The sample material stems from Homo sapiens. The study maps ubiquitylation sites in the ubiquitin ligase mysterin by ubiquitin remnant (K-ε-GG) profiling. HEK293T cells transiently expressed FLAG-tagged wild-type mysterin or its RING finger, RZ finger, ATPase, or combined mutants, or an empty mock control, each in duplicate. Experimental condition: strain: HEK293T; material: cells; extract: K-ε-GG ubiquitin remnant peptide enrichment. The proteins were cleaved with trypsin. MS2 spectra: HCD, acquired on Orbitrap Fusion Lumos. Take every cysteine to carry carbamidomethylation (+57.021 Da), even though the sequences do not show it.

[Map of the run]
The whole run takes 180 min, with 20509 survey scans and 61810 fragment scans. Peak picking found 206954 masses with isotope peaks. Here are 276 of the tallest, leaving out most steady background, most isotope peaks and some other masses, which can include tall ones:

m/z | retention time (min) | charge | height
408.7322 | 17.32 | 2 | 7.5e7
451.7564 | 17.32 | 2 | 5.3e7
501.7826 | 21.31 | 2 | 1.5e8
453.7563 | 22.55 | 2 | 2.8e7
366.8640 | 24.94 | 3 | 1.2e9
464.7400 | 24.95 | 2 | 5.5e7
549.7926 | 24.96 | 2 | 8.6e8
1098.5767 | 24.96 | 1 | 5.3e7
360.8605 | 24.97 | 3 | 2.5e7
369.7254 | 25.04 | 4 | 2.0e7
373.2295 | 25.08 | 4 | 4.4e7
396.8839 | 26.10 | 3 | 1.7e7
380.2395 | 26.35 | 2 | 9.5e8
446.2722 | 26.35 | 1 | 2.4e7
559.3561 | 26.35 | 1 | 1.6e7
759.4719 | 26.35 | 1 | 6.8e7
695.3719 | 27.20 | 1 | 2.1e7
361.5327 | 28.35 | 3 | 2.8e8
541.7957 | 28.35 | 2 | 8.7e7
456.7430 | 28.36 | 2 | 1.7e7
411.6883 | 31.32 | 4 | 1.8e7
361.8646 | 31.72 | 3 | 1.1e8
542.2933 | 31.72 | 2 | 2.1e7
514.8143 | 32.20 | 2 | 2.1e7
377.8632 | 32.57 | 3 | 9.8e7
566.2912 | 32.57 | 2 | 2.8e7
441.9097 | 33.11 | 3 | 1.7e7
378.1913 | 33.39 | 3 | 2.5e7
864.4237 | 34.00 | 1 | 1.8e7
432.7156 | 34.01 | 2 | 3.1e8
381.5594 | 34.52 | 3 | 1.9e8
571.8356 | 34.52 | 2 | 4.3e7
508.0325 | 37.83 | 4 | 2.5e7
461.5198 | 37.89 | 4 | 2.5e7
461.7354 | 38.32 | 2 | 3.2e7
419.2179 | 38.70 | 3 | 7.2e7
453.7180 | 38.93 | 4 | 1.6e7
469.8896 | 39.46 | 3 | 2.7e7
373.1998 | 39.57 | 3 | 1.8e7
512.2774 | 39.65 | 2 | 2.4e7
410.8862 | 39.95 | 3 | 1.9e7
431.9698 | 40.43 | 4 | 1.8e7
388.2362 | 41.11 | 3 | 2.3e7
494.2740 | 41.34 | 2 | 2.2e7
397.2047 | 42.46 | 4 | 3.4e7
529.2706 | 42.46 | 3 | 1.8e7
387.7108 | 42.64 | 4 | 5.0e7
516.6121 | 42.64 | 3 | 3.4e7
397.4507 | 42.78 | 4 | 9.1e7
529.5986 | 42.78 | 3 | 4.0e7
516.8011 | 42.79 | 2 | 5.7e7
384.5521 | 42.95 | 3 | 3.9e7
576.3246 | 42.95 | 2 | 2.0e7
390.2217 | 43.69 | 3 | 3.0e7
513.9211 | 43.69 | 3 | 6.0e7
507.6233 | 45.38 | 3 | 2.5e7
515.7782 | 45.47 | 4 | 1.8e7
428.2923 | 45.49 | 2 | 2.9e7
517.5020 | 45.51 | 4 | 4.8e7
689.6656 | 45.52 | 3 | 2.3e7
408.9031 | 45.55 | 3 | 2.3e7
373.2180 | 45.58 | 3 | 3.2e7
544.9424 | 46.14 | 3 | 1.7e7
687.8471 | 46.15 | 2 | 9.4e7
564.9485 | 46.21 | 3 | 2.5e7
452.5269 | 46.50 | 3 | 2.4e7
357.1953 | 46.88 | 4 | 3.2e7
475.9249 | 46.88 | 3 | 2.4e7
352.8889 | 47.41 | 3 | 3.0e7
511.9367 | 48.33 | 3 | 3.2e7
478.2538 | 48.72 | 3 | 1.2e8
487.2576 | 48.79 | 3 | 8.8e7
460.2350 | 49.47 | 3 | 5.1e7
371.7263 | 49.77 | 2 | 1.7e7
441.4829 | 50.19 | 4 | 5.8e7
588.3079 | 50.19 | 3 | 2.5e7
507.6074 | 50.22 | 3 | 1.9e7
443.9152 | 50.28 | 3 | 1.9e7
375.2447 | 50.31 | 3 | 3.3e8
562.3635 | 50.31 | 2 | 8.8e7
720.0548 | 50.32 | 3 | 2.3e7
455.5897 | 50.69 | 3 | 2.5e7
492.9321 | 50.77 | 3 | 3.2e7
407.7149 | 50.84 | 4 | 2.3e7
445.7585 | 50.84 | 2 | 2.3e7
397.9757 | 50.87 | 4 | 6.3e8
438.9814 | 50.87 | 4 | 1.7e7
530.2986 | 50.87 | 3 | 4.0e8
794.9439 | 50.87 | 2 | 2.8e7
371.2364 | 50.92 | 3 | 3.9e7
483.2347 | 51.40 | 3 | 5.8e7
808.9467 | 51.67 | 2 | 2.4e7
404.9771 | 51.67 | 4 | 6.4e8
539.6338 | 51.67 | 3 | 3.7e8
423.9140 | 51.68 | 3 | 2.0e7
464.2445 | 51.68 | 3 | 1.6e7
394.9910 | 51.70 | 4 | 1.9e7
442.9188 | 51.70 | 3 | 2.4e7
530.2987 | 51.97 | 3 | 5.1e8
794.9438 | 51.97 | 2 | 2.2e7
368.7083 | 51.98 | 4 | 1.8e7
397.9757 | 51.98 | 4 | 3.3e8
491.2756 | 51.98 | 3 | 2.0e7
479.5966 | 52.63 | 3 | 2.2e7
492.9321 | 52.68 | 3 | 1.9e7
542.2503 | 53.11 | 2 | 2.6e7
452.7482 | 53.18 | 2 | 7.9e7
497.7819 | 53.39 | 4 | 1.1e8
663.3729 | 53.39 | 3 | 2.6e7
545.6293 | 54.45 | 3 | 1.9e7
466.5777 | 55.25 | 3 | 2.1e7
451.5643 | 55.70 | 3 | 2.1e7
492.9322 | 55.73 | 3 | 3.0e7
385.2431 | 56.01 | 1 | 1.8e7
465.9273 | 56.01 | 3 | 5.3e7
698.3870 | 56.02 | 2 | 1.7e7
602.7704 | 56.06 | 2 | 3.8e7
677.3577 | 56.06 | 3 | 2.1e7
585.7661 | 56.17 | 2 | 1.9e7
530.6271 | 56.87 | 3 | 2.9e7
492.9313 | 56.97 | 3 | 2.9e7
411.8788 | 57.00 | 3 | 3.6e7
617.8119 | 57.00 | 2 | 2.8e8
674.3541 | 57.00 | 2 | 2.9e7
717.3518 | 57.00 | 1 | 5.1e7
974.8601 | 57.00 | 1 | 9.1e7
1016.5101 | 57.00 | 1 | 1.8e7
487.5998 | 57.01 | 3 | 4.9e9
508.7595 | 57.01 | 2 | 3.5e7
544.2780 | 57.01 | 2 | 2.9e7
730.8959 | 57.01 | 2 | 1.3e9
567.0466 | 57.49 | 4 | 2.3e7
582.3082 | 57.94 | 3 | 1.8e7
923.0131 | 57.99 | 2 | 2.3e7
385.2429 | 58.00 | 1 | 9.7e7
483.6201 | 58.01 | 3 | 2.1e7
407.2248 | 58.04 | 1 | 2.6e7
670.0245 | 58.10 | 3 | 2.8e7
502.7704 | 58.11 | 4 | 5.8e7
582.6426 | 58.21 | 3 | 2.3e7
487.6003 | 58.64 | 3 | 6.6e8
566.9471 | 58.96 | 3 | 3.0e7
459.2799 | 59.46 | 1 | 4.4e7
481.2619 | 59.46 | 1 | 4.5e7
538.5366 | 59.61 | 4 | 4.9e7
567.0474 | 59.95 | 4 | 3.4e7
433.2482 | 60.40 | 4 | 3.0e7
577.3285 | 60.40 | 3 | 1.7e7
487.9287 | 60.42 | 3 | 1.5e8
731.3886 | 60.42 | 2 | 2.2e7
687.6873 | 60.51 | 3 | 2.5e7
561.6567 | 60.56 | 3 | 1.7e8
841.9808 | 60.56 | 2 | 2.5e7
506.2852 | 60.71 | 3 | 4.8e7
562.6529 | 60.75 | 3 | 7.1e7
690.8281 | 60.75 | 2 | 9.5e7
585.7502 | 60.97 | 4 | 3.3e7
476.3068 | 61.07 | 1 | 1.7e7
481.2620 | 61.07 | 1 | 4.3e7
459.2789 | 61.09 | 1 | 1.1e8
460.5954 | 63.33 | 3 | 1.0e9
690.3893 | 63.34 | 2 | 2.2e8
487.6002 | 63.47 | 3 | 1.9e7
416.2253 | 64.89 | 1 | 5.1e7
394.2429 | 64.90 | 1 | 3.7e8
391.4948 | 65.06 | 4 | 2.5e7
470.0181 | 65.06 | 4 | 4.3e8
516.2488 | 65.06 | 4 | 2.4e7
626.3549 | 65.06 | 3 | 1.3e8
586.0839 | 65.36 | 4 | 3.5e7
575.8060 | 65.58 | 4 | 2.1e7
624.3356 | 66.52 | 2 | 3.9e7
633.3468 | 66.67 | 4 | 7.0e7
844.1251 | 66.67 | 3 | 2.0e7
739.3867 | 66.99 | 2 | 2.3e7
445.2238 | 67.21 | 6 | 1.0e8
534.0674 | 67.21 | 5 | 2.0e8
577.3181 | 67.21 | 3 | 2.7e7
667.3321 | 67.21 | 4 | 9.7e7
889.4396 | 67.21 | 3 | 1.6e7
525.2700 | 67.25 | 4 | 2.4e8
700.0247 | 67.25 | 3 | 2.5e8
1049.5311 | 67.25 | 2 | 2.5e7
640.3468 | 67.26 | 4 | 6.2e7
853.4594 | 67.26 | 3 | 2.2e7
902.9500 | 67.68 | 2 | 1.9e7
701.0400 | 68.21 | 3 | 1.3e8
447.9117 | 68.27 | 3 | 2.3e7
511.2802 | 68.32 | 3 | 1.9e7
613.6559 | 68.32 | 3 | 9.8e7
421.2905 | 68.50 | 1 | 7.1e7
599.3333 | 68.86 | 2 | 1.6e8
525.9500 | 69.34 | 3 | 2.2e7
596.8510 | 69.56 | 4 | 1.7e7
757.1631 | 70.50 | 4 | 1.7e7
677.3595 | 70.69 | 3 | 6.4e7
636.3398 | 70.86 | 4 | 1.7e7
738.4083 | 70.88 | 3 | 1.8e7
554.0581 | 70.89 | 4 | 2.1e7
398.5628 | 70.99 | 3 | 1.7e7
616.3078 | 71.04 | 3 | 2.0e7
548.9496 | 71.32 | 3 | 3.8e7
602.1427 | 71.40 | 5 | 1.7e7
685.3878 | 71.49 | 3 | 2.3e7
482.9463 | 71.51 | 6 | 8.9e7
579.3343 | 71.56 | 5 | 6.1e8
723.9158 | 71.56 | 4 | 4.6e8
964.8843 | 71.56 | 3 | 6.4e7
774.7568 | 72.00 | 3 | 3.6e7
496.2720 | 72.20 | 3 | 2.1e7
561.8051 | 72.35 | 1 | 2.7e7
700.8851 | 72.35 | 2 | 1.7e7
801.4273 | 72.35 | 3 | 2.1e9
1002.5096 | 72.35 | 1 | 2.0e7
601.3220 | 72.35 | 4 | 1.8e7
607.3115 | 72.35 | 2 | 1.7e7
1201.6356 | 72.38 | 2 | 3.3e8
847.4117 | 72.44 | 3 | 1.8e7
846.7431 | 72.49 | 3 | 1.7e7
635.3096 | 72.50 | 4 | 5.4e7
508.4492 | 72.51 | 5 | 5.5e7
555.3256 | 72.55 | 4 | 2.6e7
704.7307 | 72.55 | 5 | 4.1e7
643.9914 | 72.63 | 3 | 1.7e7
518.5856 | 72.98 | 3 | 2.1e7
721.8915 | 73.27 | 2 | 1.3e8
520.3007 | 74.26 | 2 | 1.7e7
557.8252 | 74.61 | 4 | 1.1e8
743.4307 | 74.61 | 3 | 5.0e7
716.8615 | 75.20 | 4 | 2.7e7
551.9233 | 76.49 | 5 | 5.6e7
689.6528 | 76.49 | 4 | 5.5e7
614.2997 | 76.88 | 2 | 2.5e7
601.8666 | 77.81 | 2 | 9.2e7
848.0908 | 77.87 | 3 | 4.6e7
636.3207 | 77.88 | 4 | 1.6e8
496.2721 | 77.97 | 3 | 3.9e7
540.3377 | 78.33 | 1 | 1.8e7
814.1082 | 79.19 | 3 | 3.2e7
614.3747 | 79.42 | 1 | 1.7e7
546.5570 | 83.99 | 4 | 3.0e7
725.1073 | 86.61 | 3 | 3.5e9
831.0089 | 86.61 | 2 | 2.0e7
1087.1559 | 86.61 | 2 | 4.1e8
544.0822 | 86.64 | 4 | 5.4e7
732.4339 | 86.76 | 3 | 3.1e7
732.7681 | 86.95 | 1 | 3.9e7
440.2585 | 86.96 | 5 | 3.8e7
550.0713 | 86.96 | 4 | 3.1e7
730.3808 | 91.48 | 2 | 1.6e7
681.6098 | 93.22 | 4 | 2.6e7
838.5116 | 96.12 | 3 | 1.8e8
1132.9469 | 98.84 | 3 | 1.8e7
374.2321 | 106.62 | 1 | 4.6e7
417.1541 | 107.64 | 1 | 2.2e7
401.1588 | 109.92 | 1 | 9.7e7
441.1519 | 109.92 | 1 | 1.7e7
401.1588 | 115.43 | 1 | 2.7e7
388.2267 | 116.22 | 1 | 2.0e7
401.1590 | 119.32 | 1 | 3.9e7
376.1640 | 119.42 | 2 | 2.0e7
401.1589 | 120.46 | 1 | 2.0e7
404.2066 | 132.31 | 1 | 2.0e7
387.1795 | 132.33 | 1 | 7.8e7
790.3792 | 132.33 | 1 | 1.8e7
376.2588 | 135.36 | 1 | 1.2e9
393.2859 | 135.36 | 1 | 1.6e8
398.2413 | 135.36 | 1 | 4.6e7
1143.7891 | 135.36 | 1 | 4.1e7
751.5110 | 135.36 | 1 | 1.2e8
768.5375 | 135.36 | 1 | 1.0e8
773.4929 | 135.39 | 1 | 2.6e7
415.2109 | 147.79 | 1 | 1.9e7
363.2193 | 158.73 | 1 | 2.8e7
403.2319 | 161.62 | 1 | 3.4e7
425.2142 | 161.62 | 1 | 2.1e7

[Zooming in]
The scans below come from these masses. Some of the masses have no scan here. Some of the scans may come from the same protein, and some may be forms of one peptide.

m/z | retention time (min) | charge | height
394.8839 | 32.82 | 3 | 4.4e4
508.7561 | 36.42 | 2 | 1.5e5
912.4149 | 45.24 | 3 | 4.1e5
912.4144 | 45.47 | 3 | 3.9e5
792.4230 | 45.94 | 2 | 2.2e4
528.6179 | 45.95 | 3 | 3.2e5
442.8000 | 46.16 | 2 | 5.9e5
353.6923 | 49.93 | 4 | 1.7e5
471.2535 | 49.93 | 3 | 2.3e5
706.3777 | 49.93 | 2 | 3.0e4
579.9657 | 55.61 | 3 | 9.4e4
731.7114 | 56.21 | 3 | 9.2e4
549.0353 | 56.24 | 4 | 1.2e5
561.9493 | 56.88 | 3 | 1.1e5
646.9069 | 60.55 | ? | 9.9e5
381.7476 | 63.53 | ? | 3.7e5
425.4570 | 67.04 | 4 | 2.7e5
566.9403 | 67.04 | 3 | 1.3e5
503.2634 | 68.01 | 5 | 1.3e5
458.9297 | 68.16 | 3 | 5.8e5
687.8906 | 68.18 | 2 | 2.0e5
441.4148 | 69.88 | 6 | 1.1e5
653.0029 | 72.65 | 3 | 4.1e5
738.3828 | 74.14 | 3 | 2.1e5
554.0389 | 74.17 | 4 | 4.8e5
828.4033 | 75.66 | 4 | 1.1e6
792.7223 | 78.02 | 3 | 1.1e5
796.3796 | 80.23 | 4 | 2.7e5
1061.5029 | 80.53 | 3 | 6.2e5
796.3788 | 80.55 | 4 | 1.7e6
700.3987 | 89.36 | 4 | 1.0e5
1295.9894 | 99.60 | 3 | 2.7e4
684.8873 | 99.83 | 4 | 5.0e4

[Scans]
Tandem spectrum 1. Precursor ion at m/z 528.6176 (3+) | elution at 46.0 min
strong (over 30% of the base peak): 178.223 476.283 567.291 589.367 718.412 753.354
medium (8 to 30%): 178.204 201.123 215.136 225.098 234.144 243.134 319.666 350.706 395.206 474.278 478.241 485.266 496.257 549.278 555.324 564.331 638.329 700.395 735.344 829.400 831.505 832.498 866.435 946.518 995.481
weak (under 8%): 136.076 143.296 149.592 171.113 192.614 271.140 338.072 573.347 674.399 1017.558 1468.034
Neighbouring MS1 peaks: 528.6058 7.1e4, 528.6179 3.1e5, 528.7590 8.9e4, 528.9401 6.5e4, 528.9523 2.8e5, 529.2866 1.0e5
Identified fragments: [(171.113, "int. VA"), (225.098, "b2"), (234.144, "y2"), (243.134, "int. LE"), (319.666, "b7++"), (350.706, "y5-H2O++"), (395.206, "b4"), (476.283, "y3"), (478.241, "b5-H2O"), (496.257, "b5"), (549.278, "b6-H2O"), (567.291, "b6"), (589.367, "y4"), (638.329, "b7"), (700.395, "y5-H2O"), (718.412, "y5"), (735.344, "b8-H2O"), (753.354, "b8"), (831.505, "y6"), (866.435, "b9"), (946.518, "y7"), (995.481, "b10"), (1017.558, "y8")]
Best hit: HSVATAADLELK[+114.0429]SK 0.99
From: Proteasome adapter and scaffold protein ECM29 (ECPAS, Q5VYK3)

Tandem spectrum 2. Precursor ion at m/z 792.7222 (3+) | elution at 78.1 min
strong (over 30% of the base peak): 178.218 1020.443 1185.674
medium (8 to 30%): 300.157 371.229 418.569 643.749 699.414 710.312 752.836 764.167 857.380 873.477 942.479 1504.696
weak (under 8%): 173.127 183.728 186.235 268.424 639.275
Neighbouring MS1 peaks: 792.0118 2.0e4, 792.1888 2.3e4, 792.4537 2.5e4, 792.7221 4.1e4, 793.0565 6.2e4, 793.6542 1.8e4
Identified fragments: [(173.127, "a2"), (639.275, "y5"), (710.312, "y6"), (857.380, "y7"), (873.477, "b7"), (1020.443, "y8")]
Best hit: VTYK[+114.0429]APVPTGEVYFADSFDR 0.90
From: Calnexin (CANX, P27824)

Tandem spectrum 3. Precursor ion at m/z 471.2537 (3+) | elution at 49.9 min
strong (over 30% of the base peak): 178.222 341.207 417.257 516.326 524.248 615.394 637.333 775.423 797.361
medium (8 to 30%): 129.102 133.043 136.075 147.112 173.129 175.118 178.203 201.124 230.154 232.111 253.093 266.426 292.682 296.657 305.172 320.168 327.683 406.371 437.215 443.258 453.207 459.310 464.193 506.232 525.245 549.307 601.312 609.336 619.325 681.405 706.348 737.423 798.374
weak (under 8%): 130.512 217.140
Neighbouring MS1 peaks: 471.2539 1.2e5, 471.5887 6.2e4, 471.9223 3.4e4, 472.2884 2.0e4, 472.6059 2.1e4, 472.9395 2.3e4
Identified fragments: [(133.043, "immonium C(cam)"), (173.129, "a2"), (175.118, "y1"), (201.124, "b2"), (253.093, "int. HD"), (320.168, "b3-H2O"), (417.257, "y2"), (437.215, "int. LHDA"), (453.207, "b4"), (506.232, "b5-H2O"), (516.326, "y3"), (524.248, "b5"), (601.312, "int. CVVK[+114.0429]"), (609.336, "a6"), (615.394, "y4"), (619.325, "b10++"), (637.333, "b6"), (775.423, "y5"), (797.361, "b7")]
Best hit: SLHDALCVVK[+114.0429]R 0.99
From: T-complex protein 1 subunit alpha (TCP1, P17987)

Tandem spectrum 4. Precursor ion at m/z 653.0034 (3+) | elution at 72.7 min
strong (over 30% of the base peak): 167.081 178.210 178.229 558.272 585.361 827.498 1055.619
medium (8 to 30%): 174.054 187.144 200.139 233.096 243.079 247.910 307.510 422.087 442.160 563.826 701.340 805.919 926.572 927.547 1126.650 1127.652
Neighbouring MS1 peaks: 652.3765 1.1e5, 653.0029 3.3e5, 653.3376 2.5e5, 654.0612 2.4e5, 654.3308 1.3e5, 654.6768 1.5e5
Identified fragments: [(233.096, "a2"), (243.079, "b2-H2O"), (563.826, "y9++"), (585.361, "y5"), (827.498, "y6"), (926.572, "y7"), (1055.619, "y8"), (1126.650, "y9"), (1127.652, "y9 isotope")]
Best hit: EMQDVDLAEVK[+114.0429]PLVEK 0.90
From: Protein NDRG1 (NDRG1, Q92597)

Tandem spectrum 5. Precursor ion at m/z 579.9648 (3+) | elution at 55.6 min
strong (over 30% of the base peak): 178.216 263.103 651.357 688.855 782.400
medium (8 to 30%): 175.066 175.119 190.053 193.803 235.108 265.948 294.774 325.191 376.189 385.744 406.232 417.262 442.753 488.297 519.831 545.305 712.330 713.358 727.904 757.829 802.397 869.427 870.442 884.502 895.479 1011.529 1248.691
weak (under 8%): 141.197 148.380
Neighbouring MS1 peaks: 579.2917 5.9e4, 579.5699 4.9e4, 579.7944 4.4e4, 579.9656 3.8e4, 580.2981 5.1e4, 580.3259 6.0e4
Identified fragments: none made
Best hit: unassigned

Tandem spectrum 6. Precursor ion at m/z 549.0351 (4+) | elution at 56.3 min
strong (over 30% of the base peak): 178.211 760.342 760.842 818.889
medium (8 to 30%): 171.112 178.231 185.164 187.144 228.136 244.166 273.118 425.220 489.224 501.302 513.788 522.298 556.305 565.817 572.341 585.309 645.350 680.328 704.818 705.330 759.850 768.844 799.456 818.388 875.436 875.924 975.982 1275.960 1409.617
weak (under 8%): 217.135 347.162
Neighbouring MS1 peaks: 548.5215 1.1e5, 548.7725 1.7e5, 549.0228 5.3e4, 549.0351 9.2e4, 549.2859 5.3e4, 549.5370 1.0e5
Identified fragments: [(244.166, "y2"), (501.302, "y4"), (513.788, "y9-NH3++"), (522.298, "y9++"), (565.817, "y10++"), (572.341, "y5")]
Best hit: YPVESSK[+114.0429]SASPFNLAEKPK 0.90
From: Proteasome adapter and scaffold protein ECM29 (ECPAS, Q5VYK3)

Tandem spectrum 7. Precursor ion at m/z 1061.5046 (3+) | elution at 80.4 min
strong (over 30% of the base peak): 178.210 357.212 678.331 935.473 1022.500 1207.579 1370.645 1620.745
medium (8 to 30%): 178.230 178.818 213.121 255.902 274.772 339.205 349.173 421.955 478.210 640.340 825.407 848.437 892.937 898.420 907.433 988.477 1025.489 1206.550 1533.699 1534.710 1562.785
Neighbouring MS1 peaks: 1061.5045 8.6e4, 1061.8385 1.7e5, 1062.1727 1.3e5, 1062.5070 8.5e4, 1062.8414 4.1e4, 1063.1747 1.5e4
Identified fragments: [(339.205, "b3-H2O"), (349.173, "y3"), (357.212, "b3"), (478.210, "y4"), (640.340, "b5"), (678.331, "y6"), (825.407, "b12++"), (848.437, "y8"), (898.420, "b13-NH3++"), (935.473, "y9"), (988.477, "b14++"), (1022.500, "y10"), (1207.579, "y12"), (1370.645, "y13"), (1533.699, "y14"), (1534.710, "y14 isotope"), (1562.785, "b11"), (1620.745, "y15")]
Best hit: KVEPWK[+114.0429]EQFFESYYGQSSGLSLEDSK 0.90
From: Putative Polycomb group protein ASXL2 (ASXL2, Q76L83)

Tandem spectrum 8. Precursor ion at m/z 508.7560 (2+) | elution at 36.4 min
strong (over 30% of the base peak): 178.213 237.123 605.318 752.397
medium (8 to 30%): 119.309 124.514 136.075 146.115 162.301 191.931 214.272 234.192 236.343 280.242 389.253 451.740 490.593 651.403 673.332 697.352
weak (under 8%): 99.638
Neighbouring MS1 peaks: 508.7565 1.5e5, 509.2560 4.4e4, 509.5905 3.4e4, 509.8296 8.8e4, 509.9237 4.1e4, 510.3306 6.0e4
Identified fragments: [(136.075, "immonium Y"), (237.123, "a2"), (389.253, "y2"), (605.318, "y4"), (752.397, "y5")]
Best hit: TYFTDK[+114.0429]K 0.65; alternatively TYFTDKK[+114.0429] 0.35
From: Calnexin (CANX, P27824)

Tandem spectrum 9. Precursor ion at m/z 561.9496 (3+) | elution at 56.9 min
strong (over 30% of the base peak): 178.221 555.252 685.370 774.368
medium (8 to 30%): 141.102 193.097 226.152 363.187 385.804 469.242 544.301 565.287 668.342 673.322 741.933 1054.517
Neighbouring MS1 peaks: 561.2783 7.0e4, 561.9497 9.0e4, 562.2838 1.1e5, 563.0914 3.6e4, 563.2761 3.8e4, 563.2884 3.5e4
Identified fragments: [(363.187, "y3"), (555.252, "b5"), (565.287, "y8++"), (668.342, "b6"), (673.322, "y5"), (774.368, "y6")]
Best hit: RPDADLK[+114.0429]TYFTDK 0.90
From: Calnexin (CANX, P27824)

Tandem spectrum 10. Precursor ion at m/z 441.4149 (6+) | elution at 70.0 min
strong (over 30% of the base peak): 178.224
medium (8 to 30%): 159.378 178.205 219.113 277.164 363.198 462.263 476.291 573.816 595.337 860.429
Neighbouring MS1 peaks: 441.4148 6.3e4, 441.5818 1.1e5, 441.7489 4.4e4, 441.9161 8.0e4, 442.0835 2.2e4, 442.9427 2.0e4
Identified fragments: [(219.113, "b2"), (363.198, "y3"), (462.263, "y11+++"), (476.291, "y4"), (573.816, "b11++")]
Best hit: FALPTAHHTLGLPVGK[+114.0429]HIYLSTR 0.60; alternatively none of these 0.40
From: NADH-cytochrome b5 reductase 1 (CYB5R1, Q9UHQ9), if the peptide is right

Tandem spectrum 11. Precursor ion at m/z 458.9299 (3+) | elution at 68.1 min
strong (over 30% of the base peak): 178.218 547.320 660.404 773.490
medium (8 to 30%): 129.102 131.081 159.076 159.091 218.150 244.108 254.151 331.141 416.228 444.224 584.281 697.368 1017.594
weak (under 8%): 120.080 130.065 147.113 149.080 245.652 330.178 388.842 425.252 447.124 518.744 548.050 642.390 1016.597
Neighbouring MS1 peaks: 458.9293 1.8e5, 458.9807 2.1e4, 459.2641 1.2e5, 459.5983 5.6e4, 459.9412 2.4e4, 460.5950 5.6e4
Identified fragments: [(129.102, "y1-H2O"), (131.081, "a2"), (147.113, "y1"), (159.076, "b2"), (159.091, "immonium W"), (218.150, "y2"), (244.108, "int. GW"), (254.151, "b3-H2O"), (330.178, "int. SK[+114.0429]"), (331.141, "int. SGW"), (444.224, "int. LSGW"), (547.320, "y4"), (584.281, "b6-H2O"), (642.390, "y5-H2O"), (660.404, "y5"), (697.368, "b7-H2O"), (773.490, "y6"), (1016.597, "y8"), (1017.594, "y8 isotope")]
Best hit: GTLSGWILSK[+114.0429]AK 0.99
From: Calnexin (CANX, P27824)

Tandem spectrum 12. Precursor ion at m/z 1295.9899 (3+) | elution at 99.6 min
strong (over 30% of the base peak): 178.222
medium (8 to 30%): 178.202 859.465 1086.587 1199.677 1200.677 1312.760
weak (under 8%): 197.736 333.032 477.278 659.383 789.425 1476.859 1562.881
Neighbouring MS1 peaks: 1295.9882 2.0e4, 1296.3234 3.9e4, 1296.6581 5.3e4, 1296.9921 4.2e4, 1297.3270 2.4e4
Identified fragments: [(659.383, "y6"), (859.465, "y8"), (1086.587, "y10"), (1199.677, "y11"), (1200.677, "y11 isotope"), (1312.760, "y12")]
Best hit: FFTGSLAEVEK[+114.0429]SNSQVVEEQSYLLNIAEVQAVSR 0.60; alternatively none of these 0.40
From: E3 ubiquitin-protein ligase TRIM32 (TRIM32, Q13049), if the peptide is right

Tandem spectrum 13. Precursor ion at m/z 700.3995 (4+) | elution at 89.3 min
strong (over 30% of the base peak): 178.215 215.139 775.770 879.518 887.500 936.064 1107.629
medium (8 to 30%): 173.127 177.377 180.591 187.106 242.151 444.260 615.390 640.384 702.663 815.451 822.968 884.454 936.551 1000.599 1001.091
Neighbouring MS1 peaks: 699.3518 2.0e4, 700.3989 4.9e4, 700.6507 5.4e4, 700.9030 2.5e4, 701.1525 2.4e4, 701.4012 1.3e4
Identified fragments: [(215.139, "a2"), (615.390, "y6"), (822.968, "y15++"), (879.518, "y16++"), (936.064, "y17++"), (936.551, "y9-NH3"), (1000.599, "y18++"), (1107.629, "y20++")]
Best hit: ELTLQDVELLK[+114.0429]VGHVGPLQIGQAVK 0.80; alternatively ELTLQDVELLKVGHVGPLQIGQAVK[+114.0429] 0.05
From: E3 ubiquitin-protein ligase TRIM32 (TRIM32, Q13049)

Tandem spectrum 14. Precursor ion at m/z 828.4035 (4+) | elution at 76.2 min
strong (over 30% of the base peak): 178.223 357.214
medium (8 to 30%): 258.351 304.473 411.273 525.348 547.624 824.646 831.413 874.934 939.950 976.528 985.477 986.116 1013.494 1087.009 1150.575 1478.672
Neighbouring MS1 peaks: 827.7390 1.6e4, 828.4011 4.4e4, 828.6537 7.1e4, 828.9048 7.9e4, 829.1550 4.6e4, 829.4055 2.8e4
Against scan 7, this peptide measures about 128.09 Da heavier. The peaks in common include scan 7's b3. Shifted by that mass: scan 7's y8 to 976.528 (y9 here), y10 to 1150.575 (y11 here).
Identified fragments: [(357.214, "b3"), (831.413, "y15++"), (874.934, "y16++"), (976.528, "y9"), (985.477, "y24+++"), (1150.575, "y11")]
Best hit: KVEPWK[+114.0429]EQFFESYYGQSSGLSLEDSKK 0.55; alternatively none of these 0.45
From: Putative Polycomb group protein ASXL2 (ASXL2, Q76L83), if the peptide is right

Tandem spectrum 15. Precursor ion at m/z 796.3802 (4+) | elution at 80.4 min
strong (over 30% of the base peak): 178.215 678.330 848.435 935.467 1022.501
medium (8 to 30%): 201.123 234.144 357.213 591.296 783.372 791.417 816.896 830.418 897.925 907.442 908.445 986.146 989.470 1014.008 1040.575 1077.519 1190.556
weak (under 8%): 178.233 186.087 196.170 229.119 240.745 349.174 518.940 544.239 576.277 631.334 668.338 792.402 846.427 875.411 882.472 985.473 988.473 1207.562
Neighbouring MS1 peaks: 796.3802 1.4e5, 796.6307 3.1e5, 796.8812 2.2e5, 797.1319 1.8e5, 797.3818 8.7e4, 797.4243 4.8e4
The same neutral mass as scan 7, in a different charge state and at about the same time. The peaks in common include scan 7's b3, b14++, y3, y6, y8, y9, y10 and y12.
Identified fragments: [(186.087, "int. GQ"), (201.123, "int. LS"), (229.119, "int. VE"), (234.144, "y2"), (349.174, "y3"), (357.213, "b3"), (591.296, "y5"), (678.330, "y6"), (783.372, "int. PWK[+114.0429]EQ"), (791.417, "y7"), (816.896, "b12-NH3++"), (830.418, "y8-H2O"), (848.435, "y8"), (875.411, "y16++"), (882.472, "b6"), (897.925, "b13-H2O++"), (935.467, "y9"), (988.473, "b14++"), (1022.501, "y10"), (1190.556, "y12-NH3"), (1207.562, "y12")]
Best hit: KVEPWK[+114.0429]EQFFESYYGQSSGLSLEDSK 0.90
From: Putative Polycomb group protein ASXL2 (ASXL2, Q76L83)

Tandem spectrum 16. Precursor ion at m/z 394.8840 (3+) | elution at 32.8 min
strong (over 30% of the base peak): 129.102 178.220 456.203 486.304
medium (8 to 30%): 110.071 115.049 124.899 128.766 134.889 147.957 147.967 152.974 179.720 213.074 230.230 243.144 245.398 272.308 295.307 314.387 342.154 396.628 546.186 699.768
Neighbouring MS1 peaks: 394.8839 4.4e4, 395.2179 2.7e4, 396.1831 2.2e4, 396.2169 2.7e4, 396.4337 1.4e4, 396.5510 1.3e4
Identified fragments: [(110.071, "immonium H"), (129.102, "y1-H2O"), (342.154, "b3"), (456.203, "b4"), (486.304, "y4")]
Best hit: GHFNIQPNKK 0.65; alternatively none of these 0.35
From: NADH-cytochrome b5 reductase 1 (CYB5R1, Q9UHQ9), if the peptide is right

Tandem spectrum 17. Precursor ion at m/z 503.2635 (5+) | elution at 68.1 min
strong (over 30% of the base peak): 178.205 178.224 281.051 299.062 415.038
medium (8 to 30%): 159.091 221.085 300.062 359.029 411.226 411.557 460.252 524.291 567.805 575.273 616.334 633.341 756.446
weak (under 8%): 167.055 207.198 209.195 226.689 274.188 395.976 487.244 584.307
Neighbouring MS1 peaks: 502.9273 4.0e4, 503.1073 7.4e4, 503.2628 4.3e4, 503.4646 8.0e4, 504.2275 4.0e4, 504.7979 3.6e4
Identified fragments: [(159.091, "immonium W"), (411.226, "y10+++"), (411.557, "y10+++ isotope"), (524.291, "y8++"), (567.805, "y9++"), (584.307, "b9++"), (616.334, "y10++"), (756.446, "y6")]
Best hit: GK[+114.0429]WKPPMIDNPSYQGIWKPR 0.60; alternatively GKWK[+114.0429]PPMIDNPSYQGIWKPR 0.30
From: Calnexin (CANX, P27824)

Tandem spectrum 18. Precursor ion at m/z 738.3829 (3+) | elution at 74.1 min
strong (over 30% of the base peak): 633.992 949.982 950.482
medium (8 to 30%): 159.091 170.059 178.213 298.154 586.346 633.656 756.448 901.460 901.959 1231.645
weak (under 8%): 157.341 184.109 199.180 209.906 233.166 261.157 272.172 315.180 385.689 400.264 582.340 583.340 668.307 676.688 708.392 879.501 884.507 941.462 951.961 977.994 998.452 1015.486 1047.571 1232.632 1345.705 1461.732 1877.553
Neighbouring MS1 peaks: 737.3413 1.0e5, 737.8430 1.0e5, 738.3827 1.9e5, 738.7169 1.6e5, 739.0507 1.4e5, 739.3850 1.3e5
Identified fragments: [(159.091, "immonium W"), (272.172, "y2"), (298.154, "b2-NH3"), (315.180, "b2"), (400.264, "y3"), (586.346, "y4"), (633.656, "y16+++"), (633.992, "y16+++ isotope"), (668.307, "int. PPMIDN"), (756.448, "y6"), (884.507, "y7"), (901.460, "y15++"), (901.959, "y15++ isotope"), (941.462, "y16-NH3++"), (949.982, "y16++"), (950.482, "y16++ isotope"), (1047.571, "y8"), (1231.645, "y10"), (1345.705, "y11")]
Best hit: WKPPMIDNPSYQGIWKPR 0.99
From: Calnexin (CANX, P27824)

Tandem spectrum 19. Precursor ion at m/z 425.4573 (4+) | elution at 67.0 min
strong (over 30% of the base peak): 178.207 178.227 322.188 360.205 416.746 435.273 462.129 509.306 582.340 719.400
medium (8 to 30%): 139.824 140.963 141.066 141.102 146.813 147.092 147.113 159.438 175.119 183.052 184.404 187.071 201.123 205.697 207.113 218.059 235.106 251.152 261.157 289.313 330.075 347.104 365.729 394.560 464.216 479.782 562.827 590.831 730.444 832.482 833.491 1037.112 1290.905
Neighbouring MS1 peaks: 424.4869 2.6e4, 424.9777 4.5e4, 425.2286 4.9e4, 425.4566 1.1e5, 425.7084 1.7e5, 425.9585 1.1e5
Identified fragments: [(175.119, "y1"), (218.059, "b2"), (322.188, "y2"), (347.104, "b3"), (360.205, "y5++"), (416.746, "y6++"), (435.273, "y3"), (462.129, "b4"), (582.340, "y4"), (719.400, "y5"), (832.482, "y6")]
Best hit: CGEDYK[+114.0429]LHFIFR 0.99
From: Calnexin (CANX, P27824) (or a close relative)

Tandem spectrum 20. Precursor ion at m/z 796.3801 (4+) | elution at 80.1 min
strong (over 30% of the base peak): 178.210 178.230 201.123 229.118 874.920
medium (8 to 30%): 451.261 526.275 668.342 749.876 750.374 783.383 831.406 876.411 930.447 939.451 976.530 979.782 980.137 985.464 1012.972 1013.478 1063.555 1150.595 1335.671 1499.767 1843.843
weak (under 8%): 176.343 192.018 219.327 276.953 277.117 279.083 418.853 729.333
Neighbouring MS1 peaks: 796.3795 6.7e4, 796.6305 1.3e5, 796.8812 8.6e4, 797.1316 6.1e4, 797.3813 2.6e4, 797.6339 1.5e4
Identified fragments: [(201.123, "a2"), (229.118, "b2"), (277.117, "int. FE"), (526.275, "int. PWK[+114.0429]"), (668.342, "y13++"), (749.876, "y14++"), (750.374, "y14++ isotope"), (783.383, "int. PWK[+114.0429]EQ"), (831.406, "y15++"), (874.920, "y16++"), (930.447, "y17-H2O++"), (939.451, "y17++"), (976.530, "y9"), (985.464, "y24+++"), (1012.972, "y18++"), (1013.478, "y18++ isotope"), (1063.555, "y10"), (1150.595, "y11"), (1335.671, "y13")]
Best hit: VEPWK[+114.0429]EQFFESYYGQSSGLSLEDSKK 0.90
From: Putative Polycomb group protein ASXL2 (ASXL2, Q76L83)

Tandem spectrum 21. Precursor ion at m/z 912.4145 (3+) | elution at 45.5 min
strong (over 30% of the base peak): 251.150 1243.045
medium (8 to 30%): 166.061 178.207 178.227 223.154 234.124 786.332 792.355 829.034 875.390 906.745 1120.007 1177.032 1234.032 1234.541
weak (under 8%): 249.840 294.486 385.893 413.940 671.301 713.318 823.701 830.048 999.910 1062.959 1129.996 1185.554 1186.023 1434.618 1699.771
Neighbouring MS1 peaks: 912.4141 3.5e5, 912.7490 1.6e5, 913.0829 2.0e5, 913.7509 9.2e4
Identified fragments: [(223.154, "a2"), (251.150, "b2"), (671.301, "b11-NH3++"), (713.318, "y7"), (786.332, "y15++"), (829.034, "y22+++"), (906.745, "parent-NH3+++"), (1129.996, "y20++"), (1186.023, "y21-NH3++"), (1234.032, "y22-H2O++"), (1234.541, "y22-NH3++"), (1243.045, "y22++"), (1434.618, "y14"), (1699.771, "y16")]
Best hit: LHPESK[+114.0429]DDKHGSYEDAVHSGALND 0.55; alternatively LHPESKDDK[+114.0429]HGSYEDAVHSGALND 0.35
From: T-complex protein 1 subunit alpha (TCP1, P17987)

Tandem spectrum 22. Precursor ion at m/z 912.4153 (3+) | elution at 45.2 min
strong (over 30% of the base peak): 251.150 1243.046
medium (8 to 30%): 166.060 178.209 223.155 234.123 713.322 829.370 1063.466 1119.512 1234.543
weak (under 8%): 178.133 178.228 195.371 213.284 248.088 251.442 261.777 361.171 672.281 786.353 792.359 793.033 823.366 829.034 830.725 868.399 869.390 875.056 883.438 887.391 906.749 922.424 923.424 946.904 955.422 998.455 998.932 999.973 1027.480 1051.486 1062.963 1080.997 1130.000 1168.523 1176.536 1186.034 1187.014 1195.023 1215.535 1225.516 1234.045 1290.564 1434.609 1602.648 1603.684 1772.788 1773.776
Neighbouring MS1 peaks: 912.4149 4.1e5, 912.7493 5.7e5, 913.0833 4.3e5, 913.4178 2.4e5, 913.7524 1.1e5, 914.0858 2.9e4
Identified fragments: [(223.155, "a2"), (248.088, "y2"), (251.150, "b2"), (361.171, "y3"), (672.281, "int. PESKDD"), (713.322, "y7"), (829.034, "y22+++"), (829.370, "y22+++ isotope"), (869.390, "b14++"), (906.749, "parent-NH3+++"), (922.424, "b8"), (998.455, "y10"), (1130.000, "y20++"), (1234.045, "y22-H2O++"), (1234.543, "y22-NH3++"), (1243.046, "y22++"), (1290.564, "y12"), (1434.609, "y14")]
Best hit: LHPESKDDK[+114.0429]HGSYEDAVHSGALND 0.80; alternatively LHPESK[+114.0429]DDKHGSYEDAVHSGALND 0.10
From: T-complex protein 1 subunit alpha (TCP1, P17987)

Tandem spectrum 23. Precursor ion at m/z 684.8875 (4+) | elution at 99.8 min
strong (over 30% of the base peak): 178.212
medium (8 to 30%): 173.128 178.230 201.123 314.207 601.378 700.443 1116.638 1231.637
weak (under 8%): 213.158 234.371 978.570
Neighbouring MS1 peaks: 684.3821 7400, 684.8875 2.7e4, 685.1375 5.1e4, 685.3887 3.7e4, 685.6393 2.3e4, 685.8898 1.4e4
Identified fragments: [(173.128, "a2"), (201.123, "b2"), (314.207, "b3"), (601.378, "y4"), (700.443, "y5"), (1116.638, "y9")]
Best hit: SLLVIPNTLAVNAAQDSTDLVAK[+114.0429]LR 0.60; alternatively none of these 0.40
From: T-complex protein 1 subunit alpha (TCP1, P17987), if the peptide is right

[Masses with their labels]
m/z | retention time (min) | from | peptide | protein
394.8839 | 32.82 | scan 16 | GHFNIQPNKK (uncertain) | CYB5R1, if the peptide is right
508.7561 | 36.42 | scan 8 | TYFTDK[+114.0429]K (site uncertain) | CANX
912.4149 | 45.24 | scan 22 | LHPESKDDK[+114.0429]HGSYEDAVHSGALND (site uncertain) | TCP1
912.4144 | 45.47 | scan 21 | LHPESK[+114.0429]DDKHGSYEDAVHSGALND (site uncertain) | TCP1
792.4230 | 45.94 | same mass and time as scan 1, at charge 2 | HSVATAADLELK[+114.0429]SK | ECPAS
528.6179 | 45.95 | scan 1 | HSVATAADLELK[+114.0429]SK | ECPAS
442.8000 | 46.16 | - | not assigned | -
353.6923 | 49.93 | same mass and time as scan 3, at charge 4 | SLHDALCVVK[+114.0429]R | TCP1
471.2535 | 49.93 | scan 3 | SLHDALCVVK[+114.0429]R | TCP1
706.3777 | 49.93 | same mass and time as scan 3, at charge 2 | SLHDALCVVK[+114.0429]R | TCP1
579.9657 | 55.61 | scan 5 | not assigned | -
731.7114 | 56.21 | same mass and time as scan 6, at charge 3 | YPVESSK[+114.0429]SASPFNLAEKPK | ECPAS
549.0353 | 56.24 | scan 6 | YPVESSK[+114.0429]SASPFNLAEKPK | ECPAS
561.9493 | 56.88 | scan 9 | RPDADLK[+114.0429]TYFTDK | CANX
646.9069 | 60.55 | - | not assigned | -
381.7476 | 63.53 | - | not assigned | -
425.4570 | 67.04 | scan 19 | CGEDYK[+114.0429]LHFIFR | CANX (or a close relative)
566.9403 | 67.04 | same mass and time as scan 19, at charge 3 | CGEDYK[+114.0429]LHFIFR | CANX (or a close relative)
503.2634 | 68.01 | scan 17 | GK[+114.0429]WKPPMIDNPSYQGIWKPR (site uncertain) | CANX
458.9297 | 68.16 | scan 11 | GTLSGWILSK[+114.0429]AK | CANX
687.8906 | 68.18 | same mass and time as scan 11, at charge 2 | GTLSGWILSK[+114.0429]AK | CANX
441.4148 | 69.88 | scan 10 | FALPTAHHTLGLPVGK[+114.0429]HIYLSTR (uncertain) | CYB5R1, if the peptide is right
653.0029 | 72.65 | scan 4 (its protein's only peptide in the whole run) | EMQDVDLAEVK[+114.0429]PLVEK | NDRG1 (rests on one peptide)
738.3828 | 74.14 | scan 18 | WKPPMIDNPSYQGIWKPR | CANX
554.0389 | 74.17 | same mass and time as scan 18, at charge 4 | WKPPMIDNPSYQGIWKPR | CANX
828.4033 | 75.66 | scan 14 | KVEPWK[+114.0429]EQFFESYYGQSSGLSLEDSKK (uncertain) | ASXL2, if the peptide is right
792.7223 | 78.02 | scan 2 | VTYK[+114.0429]APVPTGEVYFADSFDR | CANX
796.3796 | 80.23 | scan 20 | VEPWK[+114.0429]EQFFESYYGQSSGLSLEDSKK | ASXL2
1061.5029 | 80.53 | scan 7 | KVEPWK[+114.0429]EQFFESYYGQSSGLSLEDSK | ASXL2
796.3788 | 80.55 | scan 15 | KVEPWK[+114.0429]EQFFESYYGQSSGLSLEDSK | ASXL2
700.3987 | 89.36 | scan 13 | ELTLQDVELLK[+114.0429]VGHVGPLQIGQAVK (site uncertain) | TRIM32
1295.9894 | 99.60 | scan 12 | FFTGSLAEVEK[+114.0429]SNSQVVEEQSYLLNIAEVQAVSR (uncertain) | TRIM32, if the peptide is right
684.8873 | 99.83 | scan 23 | SLLVIPNTLAVNAAQDSTDLVAK[+114.0429]LR (uncertain) | TCP1, if the peptide is right

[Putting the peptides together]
- Scans 1 and 6: 2 peptides of Proteasome adapter and scaffold protein ECM29 (ECPAS, Q5VYK3). These scans cover residues 150-168 and 274-287 of its 1845 residues.
- Scans 2, 8, 9, 11, 17, 18 and 19: 7 peptides of Calnexin (CANX, P27824). These scans cover residues 58-89, 194-205, 221-234 and 381-400 of its 592 residues. 1 of the peptides could also come from a close relative.
- Scans 3, 21 and 22: 2 peptides of T-complex protein 1 subunit alpha (TCP1, P17987). These scans cover residues 391-401 and 533-556 of its 556 residues. Scan 23 may belong here too.
- Scans 7, 15 and 20: 2 peptides of Putative Polycomb group protein ASXL2 (ASXL2, Q76L83). These scans cover residues 365-391 of its 1435 residues. Scan 14 may belong here too.